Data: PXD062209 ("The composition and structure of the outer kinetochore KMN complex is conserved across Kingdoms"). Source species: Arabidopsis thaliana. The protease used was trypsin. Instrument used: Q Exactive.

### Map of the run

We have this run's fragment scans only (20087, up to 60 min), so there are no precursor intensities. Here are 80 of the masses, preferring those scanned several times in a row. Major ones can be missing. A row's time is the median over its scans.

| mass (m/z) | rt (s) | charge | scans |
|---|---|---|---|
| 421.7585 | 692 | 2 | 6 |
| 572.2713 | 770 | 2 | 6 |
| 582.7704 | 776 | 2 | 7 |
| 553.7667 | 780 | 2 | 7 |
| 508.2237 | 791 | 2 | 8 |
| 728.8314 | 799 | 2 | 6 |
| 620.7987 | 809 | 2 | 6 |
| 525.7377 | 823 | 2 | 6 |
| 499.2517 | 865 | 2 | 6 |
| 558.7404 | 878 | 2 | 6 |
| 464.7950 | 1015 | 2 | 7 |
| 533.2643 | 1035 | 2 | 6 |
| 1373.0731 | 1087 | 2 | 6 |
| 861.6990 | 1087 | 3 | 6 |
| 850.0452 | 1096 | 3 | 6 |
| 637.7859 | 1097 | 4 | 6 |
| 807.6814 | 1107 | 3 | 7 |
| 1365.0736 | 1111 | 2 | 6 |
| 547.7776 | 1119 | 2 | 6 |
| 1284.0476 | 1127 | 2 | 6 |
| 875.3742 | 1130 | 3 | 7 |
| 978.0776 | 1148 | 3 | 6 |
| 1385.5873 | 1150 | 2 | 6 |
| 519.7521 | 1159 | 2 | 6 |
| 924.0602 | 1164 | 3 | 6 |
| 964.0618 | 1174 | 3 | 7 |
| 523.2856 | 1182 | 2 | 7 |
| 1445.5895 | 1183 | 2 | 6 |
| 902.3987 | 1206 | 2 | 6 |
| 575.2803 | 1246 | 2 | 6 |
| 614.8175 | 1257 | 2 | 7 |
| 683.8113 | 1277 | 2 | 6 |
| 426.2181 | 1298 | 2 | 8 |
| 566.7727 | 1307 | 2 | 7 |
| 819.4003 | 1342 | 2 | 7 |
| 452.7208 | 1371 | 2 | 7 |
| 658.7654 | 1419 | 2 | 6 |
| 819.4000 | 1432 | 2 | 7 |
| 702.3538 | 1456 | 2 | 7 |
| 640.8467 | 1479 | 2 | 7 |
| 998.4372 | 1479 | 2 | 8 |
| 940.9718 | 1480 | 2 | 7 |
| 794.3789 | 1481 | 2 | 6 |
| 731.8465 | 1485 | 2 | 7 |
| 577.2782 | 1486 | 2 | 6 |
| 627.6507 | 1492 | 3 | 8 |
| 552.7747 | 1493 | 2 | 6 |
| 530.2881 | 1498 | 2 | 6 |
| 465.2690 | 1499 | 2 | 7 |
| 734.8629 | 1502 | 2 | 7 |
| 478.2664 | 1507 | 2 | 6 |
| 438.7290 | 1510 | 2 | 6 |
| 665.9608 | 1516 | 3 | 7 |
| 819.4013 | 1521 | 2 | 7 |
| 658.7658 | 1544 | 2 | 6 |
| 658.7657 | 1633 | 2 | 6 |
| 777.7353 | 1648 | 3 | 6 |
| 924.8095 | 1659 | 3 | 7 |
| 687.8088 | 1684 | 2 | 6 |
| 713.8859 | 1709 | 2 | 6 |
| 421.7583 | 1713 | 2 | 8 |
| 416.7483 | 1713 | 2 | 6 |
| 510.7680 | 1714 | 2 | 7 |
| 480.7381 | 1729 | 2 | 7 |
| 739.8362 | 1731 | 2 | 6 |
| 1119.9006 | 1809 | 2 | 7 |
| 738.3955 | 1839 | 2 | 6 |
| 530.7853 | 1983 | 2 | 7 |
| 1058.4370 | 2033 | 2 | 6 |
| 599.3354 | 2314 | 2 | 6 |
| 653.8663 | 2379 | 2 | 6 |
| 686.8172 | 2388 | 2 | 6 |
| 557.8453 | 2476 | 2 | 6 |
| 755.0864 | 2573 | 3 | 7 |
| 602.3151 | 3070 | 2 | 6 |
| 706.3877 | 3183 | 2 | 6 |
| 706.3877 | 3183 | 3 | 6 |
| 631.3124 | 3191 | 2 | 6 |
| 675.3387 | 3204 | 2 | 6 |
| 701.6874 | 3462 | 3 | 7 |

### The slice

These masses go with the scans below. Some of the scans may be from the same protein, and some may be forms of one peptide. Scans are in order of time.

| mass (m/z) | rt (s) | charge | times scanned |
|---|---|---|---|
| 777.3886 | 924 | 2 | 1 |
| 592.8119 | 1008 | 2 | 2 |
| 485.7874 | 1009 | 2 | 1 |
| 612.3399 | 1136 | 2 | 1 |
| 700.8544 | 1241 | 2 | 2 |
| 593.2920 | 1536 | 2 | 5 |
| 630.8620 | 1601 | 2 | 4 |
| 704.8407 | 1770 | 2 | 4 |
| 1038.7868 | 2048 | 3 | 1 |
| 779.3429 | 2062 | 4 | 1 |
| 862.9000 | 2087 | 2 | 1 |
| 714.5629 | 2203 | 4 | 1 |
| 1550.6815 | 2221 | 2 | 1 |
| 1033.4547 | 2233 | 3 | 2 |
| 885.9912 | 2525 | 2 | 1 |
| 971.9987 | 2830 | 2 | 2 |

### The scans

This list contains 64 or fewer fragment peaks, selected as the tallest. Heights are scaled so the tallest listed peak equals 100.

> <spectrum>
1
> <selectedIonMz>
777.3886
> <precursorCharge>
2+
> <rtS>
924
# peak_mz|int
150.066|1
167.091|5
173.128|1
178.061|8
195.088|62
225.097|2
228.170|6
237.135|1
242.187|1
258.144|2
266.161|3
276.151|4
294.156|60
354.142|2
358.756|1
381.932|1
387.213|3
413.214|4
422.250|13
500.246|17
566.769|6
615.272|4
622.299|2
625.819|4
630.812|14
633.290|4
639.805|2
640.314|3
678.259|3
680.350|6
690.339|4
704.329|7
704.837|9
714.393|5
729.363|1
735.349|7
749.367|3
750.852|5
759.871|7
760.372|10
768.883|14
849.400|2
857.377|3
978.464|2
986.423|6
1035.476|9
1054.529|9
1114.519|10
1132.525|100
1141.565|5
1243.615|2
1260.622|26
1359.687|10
Possible peptides: {"GHVKPGSYLDSHEK": 0.99}
Protein: Rrp15p protein (MIF21.13, F4K087)
What each peak is: 167.091 -> a2; 195.088 -> b2; 225.097 -> int SH; 228.170 -> int VK; 237.135 -> int HV; 258.144 -> y2-18; 266.161 -> a3; 294.156 -> b3; 354.142 -> int SHE; 413.214 -> y3; 422.250 -> b4; 500.246 -> y4; 566.769 -> y10^2; 615.272 -> y5; 622.299 -> y11-17^2; 630.812 -> y11^2; 633.290 -> int PGSYLD; 680.350 -> y12^2; 704.329 -> b13^2; 704.837 -> b13^2+i; 768.883 -> p-17^2; 1035.476 -> y9; 1054.529 -> b10; 1114.519 -> y10-18; 1132.525 -> y10; 1141.565 -> b11; 1260.622 -> y11; 1359.687 -> y12

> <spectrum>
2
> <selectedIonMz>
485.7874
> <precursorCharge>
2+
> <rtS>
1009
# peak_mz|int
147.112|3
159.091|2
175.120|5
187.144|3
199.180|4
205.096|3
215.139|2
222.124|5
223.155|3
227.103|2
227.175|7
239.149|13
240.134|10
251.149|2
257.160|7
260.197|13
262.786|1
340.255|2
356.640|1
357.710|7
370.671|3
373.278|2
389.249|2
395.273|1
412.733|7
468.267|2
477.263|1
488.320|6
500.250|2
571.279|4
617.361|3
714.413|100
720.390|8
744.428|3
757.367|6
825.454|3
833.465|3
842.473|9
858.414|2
Possible peptides: {"KQPEVTIR": 0.99}
Protein: Rrp15p protein (MIF21.13, F4K087)
What each peak is: 175.120 -> y1; 187.144 -> int TI-28; 215.139 -> int TI; 227.103 -> int PE; 239.149 -> b2-18; 240.134 -> b2-17; 257.160 -> b2; 357.710 -> y6^2; 389.249 -> y3; 412.733 -> y7-18^2; 488.320 -> y4; 617.361 -> y5; 714.413 -> y6; 842.473 -> y7

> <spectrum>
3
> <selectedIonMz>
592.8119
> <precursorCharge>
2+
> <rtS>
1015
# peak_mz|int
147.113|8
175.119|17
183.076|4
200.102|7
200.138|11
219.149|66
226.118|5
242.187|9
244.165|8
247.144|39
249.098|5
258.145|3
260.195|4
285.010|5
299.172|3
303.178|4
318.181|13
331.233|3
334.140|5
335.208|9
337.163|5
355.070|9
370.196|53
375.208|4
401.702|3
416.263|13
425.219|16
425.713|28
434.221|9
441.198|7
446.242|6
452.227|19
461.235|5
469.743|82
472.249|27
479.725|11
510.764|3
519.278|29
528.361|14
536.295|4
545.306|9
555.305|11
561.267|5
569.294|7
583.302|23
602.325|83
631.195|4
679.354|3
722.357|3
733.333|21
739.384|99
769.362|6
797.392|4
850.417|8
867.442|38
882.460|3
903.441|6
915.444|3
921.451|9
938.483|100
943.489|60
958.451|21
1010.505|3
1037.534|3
Possible peptides: {"FVAQHGELQR": 0.99}
Protein: Protein FLX-like 2 (FLXL2, Q84TD8)
What each peak is: 175.119 -> y1; 200.102 -> int AQ; 219.149 -> a2; 247.144 -> b2; 299.172 -> int VAQ; 303.178 -> y2; 318.181 -> b3; 337.163 -> int AQH; 370.196 -> y6^2; 416.263 -> y3; 425.219 -> y7-18^2; 425.713 -> y7-17^2; 434.221 -> y7^2; 446.242 -> b4; 461.235 -> y8-17^2; 469.743 -> y8^2; 510.764 -> y9-17^2; 519.278 -> y9^2; 545.306 -> y4; 555.305 -> a5; 583.302 -> b5; 602.325 -> y5; 722.357 -> y6-17; 739.384 -> y6; 769.362 -> b7; 850.417 -> y7-17; 867.442 -> y7; 921.451 -> y8-17; 938.483 -> y8; 1010.505 -> b9

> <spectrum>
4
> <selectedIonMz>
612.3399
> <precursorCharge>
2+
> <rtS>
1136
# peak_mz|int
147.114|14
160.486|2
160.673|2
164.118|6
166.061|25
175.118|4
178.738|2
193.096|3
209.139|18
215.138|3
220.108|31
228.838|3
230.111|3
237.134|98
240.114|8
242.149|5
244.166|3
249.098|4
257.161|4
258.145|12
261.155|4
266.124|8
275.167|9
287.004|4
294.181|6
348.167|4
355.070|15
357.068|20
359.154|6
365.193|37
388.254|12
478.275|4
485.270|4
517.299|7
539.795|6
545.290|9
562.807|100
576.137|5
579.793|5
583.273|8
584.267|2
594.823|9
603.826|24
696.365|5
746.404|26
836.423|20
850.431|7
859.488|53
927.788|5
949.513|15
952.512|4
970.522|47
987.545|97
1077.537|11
Possible peptides: {"VHQLTQELQK": 0.99}
Protein: Protein FLX-like 2 (FLXL2, Q84TD8)
What each peak is: 147.114 -> y1; 209.139 -> a2; 215.138 -> int LT; 230.111 -> int TQ; 237.134 -> b2; 242.149 -> int QL; 257.161 -> y2-18; 258.145 -> y2-17; 266.124 -> int HQ; 348.167 -> b3-17; 359.154 -> int TQE; 365.193 -> b3; 388.254 -> y3; 478.275 -> b4; 485.270 -> y8-18^2; 517.299 -> y4; 562.807 -> y9^2; 603.826 -> p-17^2; 746.404 -> y6; 836.423 -> b7; 859.488 -> y7; 949.513 -> b8; 970.522 -> y8-17; 987.545 -> y8

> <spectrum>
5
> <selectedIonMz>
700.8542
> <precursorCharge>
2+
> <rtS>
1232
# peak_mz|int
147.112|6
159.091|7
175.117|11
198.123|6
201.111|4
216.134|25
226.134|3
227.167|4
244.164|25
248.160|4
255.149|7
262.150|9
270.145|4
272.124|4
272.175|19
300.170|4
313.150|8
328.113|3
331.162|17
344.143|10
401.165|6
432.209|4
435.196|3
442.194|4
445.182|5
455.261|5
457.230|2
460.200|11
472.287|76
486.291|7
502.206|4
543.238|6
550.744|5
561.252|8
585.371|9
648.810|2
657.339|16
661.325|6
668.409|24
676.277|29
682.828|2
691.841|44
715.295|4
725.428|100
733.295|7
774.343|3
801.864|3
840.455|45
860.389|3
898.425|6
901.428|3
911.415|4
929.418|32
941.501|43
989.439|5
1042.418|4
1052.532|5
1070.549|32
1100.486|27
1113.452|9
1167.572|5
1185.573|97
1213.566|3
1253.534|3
Possible peptides: {"SKDETDGPVPLSR": 0.99}
Protein: Uncharacterized protein (AN1_LOCUS16360, A0A654FJB8)
What each peak is: 175.117 -> y1; 198.123 -> b2-18; 216.134 -> b2; 262.150 -> y2; 313.150 -> b3-18; 331.162 -> b3; 432.209 -> a4; 442.194 -> b4-18; 455.261 -> y4-17; 460.200 -> b4; 472.287 -> y4; 543.238 -> b5-18; 561.252 -> b5; 657.339 -> y12^2; 668.409 -> y6; 676.277 -> b6; 691.841 -> p-18^2; 715.295 -> b7-18; 725.428 -> y7; 733.295 -> b7; 840.455 -> y8; 901.428 -> a9; 911.415 -> b9-18; 929.418 -> b9; 941.501 -> y9; 1052.532 -> y10-18; 1070.549 -> y10; 1167.572 -> y11-18; 1185.573 -> y11

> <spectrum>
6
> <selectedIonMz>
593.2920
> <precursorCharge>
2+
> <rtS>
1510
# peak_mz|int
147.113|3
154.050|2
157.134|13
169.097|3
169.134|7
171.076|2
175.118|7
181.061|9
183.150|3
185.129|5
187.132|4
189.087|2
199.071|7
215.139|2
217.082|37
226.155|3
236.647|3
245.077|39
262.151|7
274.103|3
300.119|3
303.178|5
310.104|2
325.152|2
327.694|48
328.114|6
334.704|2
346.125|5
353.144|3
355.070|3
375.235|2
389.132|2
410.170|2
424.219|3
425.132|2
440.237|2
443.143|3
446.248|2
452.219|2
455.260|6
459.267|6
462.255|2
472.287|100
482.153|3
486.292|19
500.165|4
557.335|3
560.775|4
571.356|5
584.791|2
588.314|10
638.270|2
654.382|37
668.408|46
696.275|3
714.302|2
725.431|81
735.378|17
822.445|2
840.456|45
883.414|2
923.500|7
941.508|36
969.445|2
Against scan 5, the neutral mass is about 215.12 Da lighter. Recurring here: scan 5's y1, y2, y4, y6, y7, y8 and y9. Moved by the same mass: scan 5's b4 to 245.077 (b2 here), b5 to 346.125 (b3 here).
Possible peptides: {"DETDGPVPLSR": 0.99}
Protein: Uncharacterized protein (AN1_LOCUS16360, A0A654FJB8)
What each peak is: 175.118 -> y1; 217.082 -> a2; 245.077 -> b2; 262.151 -> y2; 274.103 -> int TDG; 328.114 -> b3-18; 334.704 -> y6^2; 346.125 -> b3; 375.235 -> y3; 443.143 -> b4-18; 455.260 -> y4-17; 462.255 -> y9-18^2; 472.287 -> y4; 500.165 -> b5-18; 571.356 -> y5; 668.408 -> y6; 725.431 -> y7; 822.445 -> y8-18; 840.456 -> y8; 923.500 -> y9-18; 941.508 -> y9

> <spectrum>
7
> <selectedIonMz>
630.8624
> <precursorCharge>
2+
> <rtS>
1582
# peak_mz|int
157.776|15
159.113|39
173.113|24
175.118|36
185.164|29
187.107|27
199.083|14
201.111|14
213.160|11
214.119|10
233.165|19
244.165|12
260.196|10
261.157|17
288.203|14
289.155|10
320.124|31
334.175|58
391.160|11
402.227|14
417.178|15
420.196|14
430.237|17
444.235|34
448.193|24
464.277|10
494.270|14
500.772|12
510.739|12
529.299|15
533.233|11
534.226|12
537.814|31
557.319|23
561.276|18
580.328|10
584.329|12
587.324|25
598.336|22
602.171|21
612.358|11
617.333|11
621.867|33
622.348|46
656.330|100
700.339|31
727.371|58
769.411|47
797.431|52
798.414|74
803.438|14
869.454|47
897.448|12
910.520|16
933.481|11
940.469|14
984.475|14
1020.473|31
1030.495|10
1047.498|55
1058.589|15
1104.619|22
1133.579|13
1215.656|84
Possible peptides: unknown

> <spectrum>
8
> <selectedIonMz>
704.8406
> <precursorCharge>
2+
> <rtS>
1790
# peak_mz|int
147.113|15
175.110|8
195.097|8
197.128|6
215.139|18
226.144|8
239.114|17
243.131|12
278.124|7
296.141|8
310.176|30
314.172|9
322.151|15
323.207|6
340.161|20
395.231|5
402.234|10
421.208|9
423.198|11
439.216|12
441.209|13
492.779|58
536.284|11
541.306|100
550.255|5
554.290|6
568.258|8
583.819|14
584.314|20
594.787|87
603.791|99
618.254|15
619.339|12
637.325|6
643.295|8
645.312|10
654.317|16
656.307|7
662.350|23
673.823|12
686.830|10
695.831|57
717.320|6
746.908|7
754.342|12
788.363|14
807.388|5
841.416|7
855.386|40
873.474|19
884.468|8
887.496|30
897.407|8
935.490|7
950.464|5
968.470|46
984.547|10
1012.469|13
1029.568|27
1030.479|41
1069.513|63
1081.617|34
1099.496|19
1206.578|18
Possible peptides: {"TTHTITWEEYK": 0.98}
Protein: Uncharacterized protein (AN1_LOCUS16360, A0A654FJB8)
What each peak is: 147.113 -> y1; 175.110 -> a2; 197.128 -> int TI-18; 215.139 -> int TI; 239.114 -> int TH; 310.176 -> y2; 322.151 -> b3-18; 340.161 -> b3; 421.208 -> b7^2; 423.198 -> b4-18; 439.216 -> y3; 441.209 -> b4; 536.284 -> b5-18; 550.255 -> b9^2; 554.290 -> b5; 568.258 -> y4; 594.787 -> y9-18^2; 603.791 -> y9^2; 637.325 -> b6-18; 645.312 -> y10-18^2; 654.317 -> y10^2; 695.831 -> p-18^2; 754.342 -> y5; 841.416 -> b7; 855.386 -> y6; 950.464 -> y7-18; 968.470 -> y7; 1069.513 -> y8; 1099.496 -> b9; 1206.578 -> y9

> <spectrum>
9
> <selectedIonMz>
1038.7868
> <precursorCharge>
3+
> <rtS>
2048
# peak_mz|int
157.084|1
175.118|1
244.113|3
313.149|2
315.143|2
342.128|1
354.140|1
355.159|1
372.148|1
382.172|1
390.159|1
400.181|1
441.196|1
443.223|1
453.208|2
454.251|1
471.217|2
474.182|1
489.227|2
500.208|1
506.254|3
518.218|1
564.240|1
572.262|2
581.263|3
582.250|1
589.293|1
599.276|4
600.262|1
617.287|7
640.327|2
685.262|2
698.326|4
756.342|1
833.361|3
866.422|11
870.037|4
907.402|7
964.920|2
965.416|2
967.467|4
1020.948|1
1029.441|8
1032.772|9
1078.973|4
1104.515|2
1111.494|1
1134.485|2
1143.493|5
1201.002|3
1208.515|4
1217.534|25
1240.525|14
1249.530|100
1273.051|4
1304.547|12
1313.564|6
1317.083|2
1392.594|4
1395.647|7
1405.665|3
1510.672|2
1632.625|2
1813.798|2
Possible peptides: {"VGSSSAQPDEVEDGM(ox)VDGSFHTPEWHAAR": 0.99}
Protein: Uncharacterized protein (AN1_LOCUS16360, A0A654FJB8)
What each peak is: 175.118 -> y1; 313.149 -> b4-18; 342.128 -> int PDE; 400.181 -> b5-18; 441.196 -> int PDEV; 454.251 -> y4; 471.217 -> b6-18; 489.227 -> b6; 589.293 -> a7; 599.276 -> b7-18; 600.262 -> b7-17; 617.287 -> b7; 640.327 -> y5; 685.262 -> int PDEVED; 698.326 -> y12^2; 866.422 -> y7; 907.402 -> y16^2; 964.920 -> y17^2; 965.416 -> y17^2+i; 967.467 -> y8; 1029.441 -> y18^2; 1032.772 -> p-18^3; 1078.973 -> y19^2; 1111.494 -> y20-64^2; 1134.485 -> y20-18^2; 1143.493 -> y20^2; 1201.002 -> y21^2; 1217.534 -> y22-64^2; 1240.525 -> y22-18^2; 1249.530 -> y22^2; 1304.547 -> y23-18^2; 1313.564 -> y23^2; 1392.594 -> y25^2; 1395.647 -> y12; 1510.672 -> y13; 1813.798 -> y16

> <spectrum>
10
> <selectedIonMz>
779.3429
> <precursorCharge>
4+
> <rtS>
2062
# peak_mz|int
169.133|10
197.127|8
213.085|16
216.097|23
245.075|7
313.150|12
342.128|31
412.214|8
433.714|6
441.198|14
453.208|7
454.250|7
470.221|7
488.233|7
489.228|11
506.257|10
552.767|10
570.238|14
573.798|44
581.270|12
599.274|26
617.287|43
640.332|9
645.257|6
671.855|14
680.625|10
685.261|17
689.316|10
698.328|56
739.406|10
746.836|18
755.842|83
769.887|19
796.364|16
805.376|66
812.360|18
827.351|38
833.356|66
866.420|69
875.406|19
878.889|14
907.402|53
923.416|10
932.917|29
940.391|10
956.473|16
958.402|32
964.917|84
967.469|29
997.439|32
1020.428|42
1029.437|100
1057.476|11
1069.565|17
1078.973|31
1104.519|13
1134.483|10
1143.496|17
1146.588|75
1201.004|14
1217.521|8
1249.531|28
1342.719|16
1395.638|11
The same neutral mass as scan 9, at another charge and at about the same time. The peaks in common include scan 9's y12^2, y16^2, y17^2, y18^2, y19^2, y20^2, y21^2 and y22^2.
Possible peptides: {"VGSSSAQPDEVEDGM(ox)VDGSFHTPEWHAAR": 0.99}
Protein: Uncharacterized protein (AN1_LOCUS16360, A0A654FJB8)
What each peak is: 213.085 -> int PD; 245.075 -> int DE; 313.150 -> b4-18; 342.128 -> int PDE; 433.714 -> y7^2; 441.198 -> int PDEV; 454.250 -> y4; 489.228 -> b6; 552.767 -> y9^2; 570.238 -> int PDEVE; 599.274 -> b7-18; 617.287 -> b7; 640.332 -> y5; 685.261 -> int PDEVED; 689.316 -> y12-18^2; 698.328 -> y12^2; 746.836 -> y13-18^2; 755.842 -> y13^2; 796.364 -> y14-18^2; 805.376 -> y14^2; 833.356 -> y22^3; 866.420 -> y7; 875.406 -> y16-64^2; 878.889 -> y15^2; 907.402 -> y16^2; 932.917 -> y17-64^2; 940.391 -> b10-18; 958.402 -> b10; 964.917 -> y17^2; 967.469 -> y8; 997.439 -> y18-64^2; 1020.428 -> y18-18^2; 1029.437 -> y18^2; 1057.476 -> b11; 1078.973 -> y19^2; 1104.519 -> y9; 1134.483 -> y20-18^2; 1143.496 -> y20^2; 1201.004 -> y21^2; 1249.531 -> y22^2; 1395.638 -> y12

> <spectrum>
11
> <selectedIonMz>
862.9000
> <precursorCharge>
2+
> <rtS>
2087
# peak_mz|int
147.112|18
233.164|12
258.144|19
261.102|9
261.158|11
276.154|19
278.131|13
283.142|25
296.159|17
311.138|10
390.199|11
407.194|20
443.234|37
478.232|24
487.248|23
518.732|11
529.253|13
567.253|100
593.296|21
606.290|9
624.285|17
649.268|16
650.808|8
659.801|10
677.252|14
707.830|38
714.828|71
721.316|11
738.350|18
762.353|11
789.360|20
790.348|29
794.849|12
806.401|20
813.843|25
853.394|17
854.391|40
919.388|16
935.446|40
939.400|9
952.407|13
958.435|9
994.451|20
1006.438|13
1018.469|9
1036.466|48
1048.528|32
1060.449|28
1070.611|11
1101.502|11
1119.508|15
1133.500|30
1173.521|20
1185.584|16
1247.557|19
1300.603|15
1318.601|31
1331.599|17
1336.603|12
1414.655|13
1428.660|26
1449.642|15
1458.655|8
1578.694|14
Possible peptides: {"FYNDHLESLQAMEK": 0.99}
Protein: Protein FLX-like 2 (FLXL2, Q84TD8)
What each peak is: 147.112 -> y1; 258.144 -> y2-18; 276.154 -> y2; 283.142 -> a2; 311.138 -> b2; 407.194 -> y3; 478.232 -> y4; 593.296 -> y10^2; 606.290 -> y5; 624.285 -> b10^2; 650.808 -> y11^2; 659.801 -> b11^2; 707.830 -> y12^2; 762.353 -> a6; 789.360 -> y13^2; 790.348 -> b6; 806.401 -> y7; 854.391 -> p-17^2; 919.388 -> b7; 935.446 -> y8; 1048.528 -> y9; 1101.502 -> b9-18; 1119.508 -> b9; 1185.584 -> y10; 1247.557 -> b10; 1300.603 -> y11; 1318.601 -> b11; 1414.655 -> y12; 1449.642 -> b12; 1578.694 -> b13

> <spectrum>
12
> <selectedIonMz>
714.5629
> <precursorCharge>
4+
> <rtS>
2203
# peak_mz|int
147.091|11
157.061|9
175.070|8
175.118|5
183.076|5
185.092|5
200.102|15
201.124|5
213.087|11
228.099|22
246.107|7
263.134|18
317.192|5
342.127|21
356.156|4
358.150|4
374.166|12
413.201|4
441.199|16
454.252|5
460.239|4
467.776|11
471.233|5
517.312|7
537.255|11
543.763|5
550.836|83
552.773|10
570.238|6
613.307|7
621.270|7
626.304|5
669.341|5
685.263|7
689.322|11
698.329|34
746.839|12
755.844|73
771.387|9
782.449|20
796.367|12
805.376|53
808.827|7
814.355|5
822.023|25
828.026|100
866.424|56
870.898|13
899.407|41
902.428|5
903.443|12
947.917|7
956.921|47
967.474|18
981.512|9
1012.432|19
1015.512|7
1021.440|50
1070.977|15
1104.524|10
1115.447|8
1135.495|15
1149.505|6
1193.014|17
Relative to scan 9, this peptide measures about 259.12 Da lighter. The peaks in common include that scan's y1, y4, y7, y8 and y12^2.
Possible peptides: {"SSAQPDEVEDGMVDGSFHTPEWHAAR": 0.99}
Protein: Uncharacterized protein (AN1_LOCUS16360, A0A654FJB8)
What each peak is: 157.061 -> b2-18; 175.070 -> b2; 175.118 -> y1; 185.092 -> int PD-28; 200.102 -> int AQ; 213.087 -> int PD; 228.099 -> b3-18; 246.107 -> b3; 317.192 -> y3; 342.127 -> int PDE; 356.156 -> b4-18; 374.166 -> b4; 441.199 -> int PDEV; 454.252 -> y4; 537.255 -> y14^3; 543.763 -> y9-18^2; 552.773 -> y9^2; 570.238 -> int PDEVE; 626.304 -> y10^2; 685.263 -> int PDEVED; 689.322 -> y12-18^2; 698.329 -> y12^2; 746.839 -> y13-18^2; 755.844 -> y13^2; 796.367 -> y14-18^2; 805.376 -> y14^2; 814.355 -> b8; 828.026 -> y22^3; 866.424 -> y7; 870.898 -> y15^2; 899.407 -> y16^2; 947.917 -> y17-18^2; 956.921 -> y17^2; 967.474 -> y8; 1012.432 -> y18-18^2; 1021.440 -> y18^2; 1070.977 -> y19^2; 1104.524 -> y9; 1115.447 -> b11; 1135.495 -> y20^2; 1193.014 -> y21^2

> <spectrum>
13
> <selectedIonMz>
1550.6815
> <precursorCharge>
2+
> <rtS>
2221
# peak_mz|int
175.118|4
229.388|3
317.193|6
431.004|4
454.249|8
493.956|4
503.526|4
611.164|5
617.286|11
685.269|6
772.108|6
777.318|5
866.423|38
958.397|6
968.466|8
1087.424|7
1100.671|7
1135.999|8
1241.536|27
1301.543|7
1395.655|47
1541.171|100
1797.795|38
Possible peptides: {"VGSSSAQPDEVEDGMVDGSFHTPEWHAAR picked at isotope +2": 0.90}
Protein: Uncharacterized protein (AN1_LOCUS16360, A0A654FJB8)
What each peak is: 175.118 -> y1; 317.193 -> y3; 454.249 -> y4; 617.286 -> b7; 685.269 -> int PDEVED; 866.423 -> y7; 958.397 -> b10; 1241.536 -> y22^2; 1301.543 -> b13; 1395.655 -> y12; 1541.171 -> p-17^2; 1797.795 -> y16

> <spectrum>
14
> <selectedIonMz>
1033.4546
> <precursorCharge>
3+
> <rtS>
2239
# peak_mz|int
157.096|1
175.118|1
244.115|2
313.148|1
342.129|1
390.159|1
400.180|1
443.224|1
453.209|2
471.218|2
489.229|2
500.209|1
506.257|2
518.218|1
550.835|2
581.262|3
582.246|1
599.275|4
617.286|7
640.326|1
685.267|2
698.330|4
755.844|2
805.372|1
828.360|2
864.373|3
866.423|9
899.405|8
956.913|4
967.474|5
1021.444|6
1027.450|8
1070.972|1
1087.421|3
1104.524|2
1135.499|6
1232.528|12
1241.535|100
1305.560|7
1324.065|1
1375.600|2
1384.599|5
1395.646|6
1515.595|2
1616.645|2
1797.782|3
Compared with scan 9, the neutral mass is about 16.00 Da lighter. The peaks in common include scan 9's b6, b7, y1, y5, y7, y8, y12 and y12^2. Moved by the same mass, divided by the ion's charge: that scan's y16 to 1797.782, y16^2 to 899.405, y17^2 to 956.913, y18^2 to 1021.444, y19^2 to 1070.972.
Possible peptides: {"VGSSSAQPDEVEDGMVDGSFHTPEWHAAR": 0.99}
Protein: Uncharacterized protein (AN1_LOCUS16360, A0A654FJB8)
What each peak is: 157.096 -> b2; 175.118 -> y1; 313.148 -> b4-18; 342.129 -> int PDE; 400.180 -> b5-18; 471.218 -> b6-18; 489.229 -> b6; 599.275 -> b7-18; 617.286 -> b7; 640.326 -> y5; 685.267 -> int PDEVED; 698.330 -> y12^2; 755.844 -> y13^2; 805.372 -> y14^2; 866.423 -> y7; 899.405 -> y16^2; 956.913 -> y17^2; 967.474 -> y8; 1021.444 -> y18^2; 1027.450 -> p-18^3; 1070.972 -> y19^2; 1104.524 -> y9; 1135.499 -> y20^2; 1232.528 -> y22-18^2; 1241.535 -> y22^2; 1305.560 -> y23^2; 1375.600 -> y25-18^2; 1384.599 -> y25^2; 1395.646 -> y12; 1797.782 -> y16

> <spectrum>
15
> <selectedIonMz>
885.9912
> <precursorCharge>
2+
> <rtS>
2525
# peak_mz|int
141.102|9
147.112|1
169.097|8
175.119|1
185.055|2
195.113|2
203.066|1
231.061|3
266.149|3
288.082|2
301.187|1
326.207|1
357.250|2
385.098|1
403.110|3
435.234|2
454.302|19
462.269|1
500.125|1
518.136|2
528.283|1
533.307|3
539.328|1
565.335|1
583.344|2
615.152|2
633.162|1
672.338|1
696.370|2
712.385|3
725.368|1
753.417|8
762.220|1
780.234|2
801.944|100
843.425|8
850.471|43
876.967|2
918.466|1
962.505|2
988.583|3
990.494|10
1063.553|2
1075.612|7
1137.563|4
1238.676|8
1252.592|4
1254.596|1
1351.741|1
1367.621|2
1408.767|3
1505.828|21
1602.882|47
Possible peptides: {"APPPGLYSGTSTLALVAR": 0.99}
Protein: ATP synthase E chain (AN1_LOCUS11362, A0A654F4D6)
What each peak is: 141.102 -> a2; 169.097 -> b2; 175.119 -> y1; 195.113 -> int PP; 266.149 -> b3; 462.269 -> int PPPGL; 528.283 -> int PPGLY; 533.307 -> b6; 696.370 -> b7; 753.417 -> y15^2; 801.944 -> y16^2; 850.471 -> y17^2; 988.583 -> y10; 1075.612 -> y11; 1238.676 -> y12; 1408.767 -> y14; 1505.828 -> y15; 1602.882 -> y16

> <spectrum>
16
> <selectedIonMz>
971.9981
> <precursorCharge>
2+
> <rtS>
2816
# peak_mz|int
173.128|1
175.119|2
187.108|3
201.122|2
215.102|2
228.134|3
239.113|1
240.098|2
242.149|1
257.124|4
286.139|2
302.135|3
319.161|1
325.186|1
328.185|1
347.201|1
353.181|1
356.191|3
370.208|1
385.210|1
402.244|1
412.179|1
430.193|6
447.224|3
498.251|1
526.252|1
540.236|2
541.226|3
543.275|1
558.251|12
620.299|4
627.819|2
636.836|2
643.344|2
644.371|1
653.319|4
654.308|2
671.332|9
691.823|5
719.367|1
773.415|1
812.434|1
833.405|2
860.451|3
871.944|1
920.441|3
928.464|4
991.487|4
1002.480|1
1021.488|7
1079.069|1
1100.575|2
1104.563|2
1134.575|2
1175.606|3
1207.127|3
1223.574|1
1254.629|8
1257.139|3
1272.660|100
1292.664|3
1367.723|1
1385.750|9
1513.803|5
Possible peptides: {"SDVQQIPALMSELENLR": 0.99}
Protein: Protein FLX-like 2 (FLXL2, Q84TD8)
What each peak is: 175.119 -> y1; 187.108 -> int DV-28; 215.102 -> int DV; 228.134 -> int VQ; 242.149 -> int QI; 257.124 -> int QQ; 302.135 -> b3; 356.191 -> int VQQ; 370.208 -> int QQI; 402.244 -> y3; 412.179 -> b4-18; 430.193 -> b4; 540.236 -> b5-18; 541.226 -> b5-17; 558.251 -> b5; 636.836 -> y11^2; 643.344 -> a6; 644.371 -> y5; 653.319 -> b6-18; 654.308 -> b6-17; 671.332 -> b6; 773.415 -> y6; 812.434 -> y14-18^2; 860.451 -> y7; 991.487 -> y8; 1104.563 -> y9; 1175.606 -> y10; 1272.660 -> y11; 1367.723 -> y12-18; 1385.750 -> y12; 1513.803 -> y13

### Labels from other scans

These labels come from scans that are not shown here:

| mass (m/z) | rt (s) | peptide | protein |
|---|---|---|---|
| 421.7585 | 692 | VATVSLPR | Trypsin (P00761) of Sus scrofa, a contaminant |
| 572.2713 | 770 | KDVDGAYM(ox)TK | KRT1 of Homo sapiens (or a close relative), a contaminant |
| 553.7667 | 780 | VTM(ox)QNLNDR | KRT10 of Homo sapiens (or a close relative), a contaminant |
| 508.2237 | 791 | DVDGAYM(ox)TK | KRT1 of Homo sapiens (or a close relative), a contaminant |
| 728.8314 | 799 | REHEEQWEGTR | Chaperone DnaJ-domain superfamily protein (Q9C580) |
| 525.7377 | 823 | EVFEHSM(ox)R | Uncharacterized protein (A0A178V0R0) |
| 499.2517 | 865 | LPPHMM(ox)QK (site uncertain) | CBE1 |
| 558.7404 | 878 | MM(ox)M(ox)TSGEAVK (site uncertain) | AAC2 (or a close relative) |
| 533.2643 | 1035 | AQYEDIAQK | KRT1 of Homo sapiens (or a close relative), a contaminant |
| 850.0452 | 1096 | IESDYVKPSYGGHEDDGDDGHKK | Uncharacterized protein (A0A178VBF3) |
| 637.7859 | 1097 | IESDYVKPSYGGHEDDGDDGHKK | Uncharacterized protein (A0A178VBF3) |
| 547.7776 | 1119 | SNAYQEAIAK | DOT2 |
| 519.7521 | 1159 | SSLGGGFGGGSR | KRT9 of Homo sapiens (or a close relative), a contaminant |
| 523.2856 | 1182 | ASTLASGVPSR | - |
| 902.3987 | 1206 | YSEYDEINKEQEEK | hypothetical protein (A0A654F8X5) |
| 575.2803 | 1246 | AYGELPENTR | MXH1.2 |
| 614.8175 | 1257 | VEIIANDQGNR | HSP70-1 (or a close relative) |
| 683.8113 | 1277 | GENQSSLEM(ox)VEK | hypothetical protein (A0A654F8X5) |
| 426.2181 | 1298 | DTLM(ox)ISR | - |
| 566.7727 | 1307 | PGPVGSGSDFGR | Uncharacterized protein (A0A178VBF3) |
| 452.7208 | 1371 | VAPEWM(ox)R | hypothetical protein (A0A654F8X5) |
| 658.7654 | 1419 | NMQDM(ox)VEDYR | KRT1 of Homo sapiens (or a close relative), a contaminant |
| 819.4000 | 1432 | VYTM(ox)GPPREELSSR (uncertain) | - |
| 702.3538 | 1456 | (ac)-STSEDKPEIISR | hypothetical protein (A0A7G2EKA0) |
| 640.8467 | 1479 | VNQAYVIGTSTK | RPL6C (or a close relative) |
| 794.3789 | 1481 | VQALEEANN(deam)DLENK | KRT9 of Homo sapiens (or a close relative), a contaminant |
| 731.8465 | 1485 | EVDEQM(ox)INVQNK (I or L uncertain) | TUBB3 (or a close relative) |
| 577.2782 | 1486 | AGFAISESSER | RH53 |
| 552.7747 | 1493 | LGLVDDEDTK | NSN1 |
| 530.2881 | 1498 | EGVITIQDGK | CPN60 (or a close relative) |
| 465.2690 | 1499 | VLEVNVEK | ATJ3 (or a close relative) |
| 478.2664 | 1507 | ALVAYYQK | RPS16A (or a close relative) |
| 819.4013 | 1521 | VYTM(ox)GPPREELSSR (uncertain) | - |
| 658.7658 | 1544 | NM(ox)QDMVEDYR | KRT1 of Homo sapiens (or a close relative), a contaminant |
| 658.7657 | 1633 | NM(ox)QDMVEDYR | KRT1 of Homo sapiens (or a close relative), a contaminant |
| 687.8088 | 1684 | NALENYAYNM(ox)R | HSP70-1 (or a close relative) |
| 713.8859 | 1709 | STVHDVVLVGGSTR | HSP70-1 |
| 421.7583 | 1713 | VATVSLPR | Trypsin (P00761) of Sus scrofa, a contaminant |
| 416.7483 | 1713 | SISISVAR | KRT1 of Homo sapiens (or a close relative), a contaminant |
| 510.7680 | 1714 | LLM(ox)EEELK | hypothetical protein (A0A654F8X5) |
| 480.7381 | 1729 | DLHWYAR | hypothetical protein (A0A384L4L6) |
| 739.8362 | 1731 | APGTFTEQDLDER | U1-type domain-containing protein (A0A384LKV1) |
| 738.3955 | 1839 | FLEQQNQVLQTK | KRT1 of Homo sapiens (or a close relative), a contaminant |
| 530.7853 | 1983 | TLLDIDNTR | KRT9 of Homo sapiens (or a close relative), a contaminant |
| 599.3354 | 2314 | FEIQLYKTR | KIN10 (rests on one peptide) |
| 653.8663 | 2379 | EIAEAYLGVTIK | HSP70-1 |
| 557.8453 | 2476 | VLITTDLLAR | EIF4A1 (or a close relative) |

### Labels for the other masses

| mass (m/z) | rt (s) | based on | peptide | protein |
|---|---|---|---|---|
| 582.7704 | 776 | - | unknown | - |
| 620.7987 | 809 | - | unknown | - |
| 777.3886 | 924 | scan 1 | GHVKPGSYLDSHEK | MIF21.13 |
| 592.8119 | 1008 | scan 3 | FVAQHGELQR | FLXL2 |
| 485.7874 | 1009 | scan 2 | KQPEVTIR | MIF21.13 |
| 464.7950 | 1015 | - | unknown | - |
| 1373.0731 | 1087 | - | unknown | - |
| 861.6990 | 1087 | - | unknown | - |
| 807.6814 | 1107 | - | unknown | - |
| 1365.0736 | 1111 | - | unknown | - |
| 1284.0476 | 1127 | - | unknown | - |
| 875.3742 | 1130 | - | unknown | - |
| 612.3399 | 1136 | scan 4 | VHQLTQELQK | FLXL2 |
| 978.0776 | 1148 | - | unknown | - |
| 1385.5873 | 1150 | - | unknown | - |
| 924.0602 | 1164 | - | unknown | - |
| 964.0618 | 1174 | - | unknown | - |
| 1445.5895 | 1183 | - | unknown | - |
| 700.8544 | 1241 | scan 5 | SKDETDGPVPLSR | Uncharacterized protein (A0A654FJB8) |
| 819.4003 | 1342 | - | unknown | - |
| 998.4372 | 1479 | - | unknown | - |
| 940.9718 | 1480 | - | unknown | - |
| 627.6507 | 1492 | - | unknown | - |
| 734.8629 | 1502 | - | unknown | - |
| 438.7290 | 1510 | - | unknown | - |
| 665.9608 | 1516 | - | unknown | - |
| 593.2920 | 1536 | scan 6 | DETDGPVPLSR | Uncharacterized protein (A0A654FJB8) |
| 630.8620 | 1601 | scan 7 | unknown | - |
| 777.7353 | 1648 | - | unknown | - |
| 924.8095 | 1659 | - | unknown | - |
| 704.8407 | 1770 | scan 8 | TTHTITWEEYK | Uncharacterized protein (A0A654FJB8) |
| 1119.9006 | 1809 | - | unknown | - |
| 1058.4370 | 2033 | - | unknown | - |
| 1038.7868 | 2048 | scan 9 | VGSSSAQPDEVEDGM(ox)VDGSFHTPEWHAAR | Uncharacterized protein (A0A654FJB8) |
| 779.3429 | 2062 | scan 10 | VGSSSAQPDEVEDGM(ox)VDGSFHTPEWHAAR | Uncharacterized protein (A0A654FJB8) |
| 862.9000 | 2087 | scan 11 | FYNDHLESLQAMEK | FLXL2 |
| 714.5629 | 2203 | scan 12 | SSAQPDEVEDGMVDGSFHTPEWHAAR | Uncharacterized protein (A0A654FJB8) |
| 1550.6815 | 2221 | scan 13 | VGSSSAQPDEVEDGMVDGSFHTPEWHAAR picked at isotope +2 | Uncharacterized protein (A0A654FJB8) |
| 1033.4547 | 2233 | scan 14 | VGSSSAQPDEVEDGMVDGSFHTPEWHAAR | Uncharacterized protein (A0A654FJB8) |
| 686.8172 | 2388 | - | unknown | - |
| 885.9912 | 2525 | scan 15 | APPPGLYSGTSTLALVAR | ATP synthase E chain (A0A654F4D6) |
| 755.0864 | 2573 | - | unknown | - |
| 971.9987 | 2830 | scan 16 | SDVQQIPALMSELENLR | FLXL2 |
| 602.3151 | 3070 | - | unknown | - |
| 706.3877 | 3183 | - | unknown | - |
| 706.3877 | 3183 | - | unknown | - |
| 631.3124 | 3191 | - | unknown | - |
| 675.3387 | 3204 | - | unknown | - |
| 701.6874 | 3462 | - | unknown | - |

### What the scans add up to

- Scans 1 and 2: 2 peptides of Rrp15p protein (MIF21.13, F4K087). These scans cover residues 76-83 and 187-200 of its 356 residues.
- Scans 3, 4, 11 and 16: 4 peptides of Protein FLX-like 2 (FLXL2, Q84TD8). These scans cover residues 62-71, 160-169, 172-188 and 204-217 of its 359 residues.
- Scans 5, 6, 8, 9, 10, 12, 13 and 14: 5 peptides of Uncharacterized protein (AN1_LOCUS16360, A0A654FJB8). These scans cover residues 15-43, 49-59 and 167-179 of its 186 residues.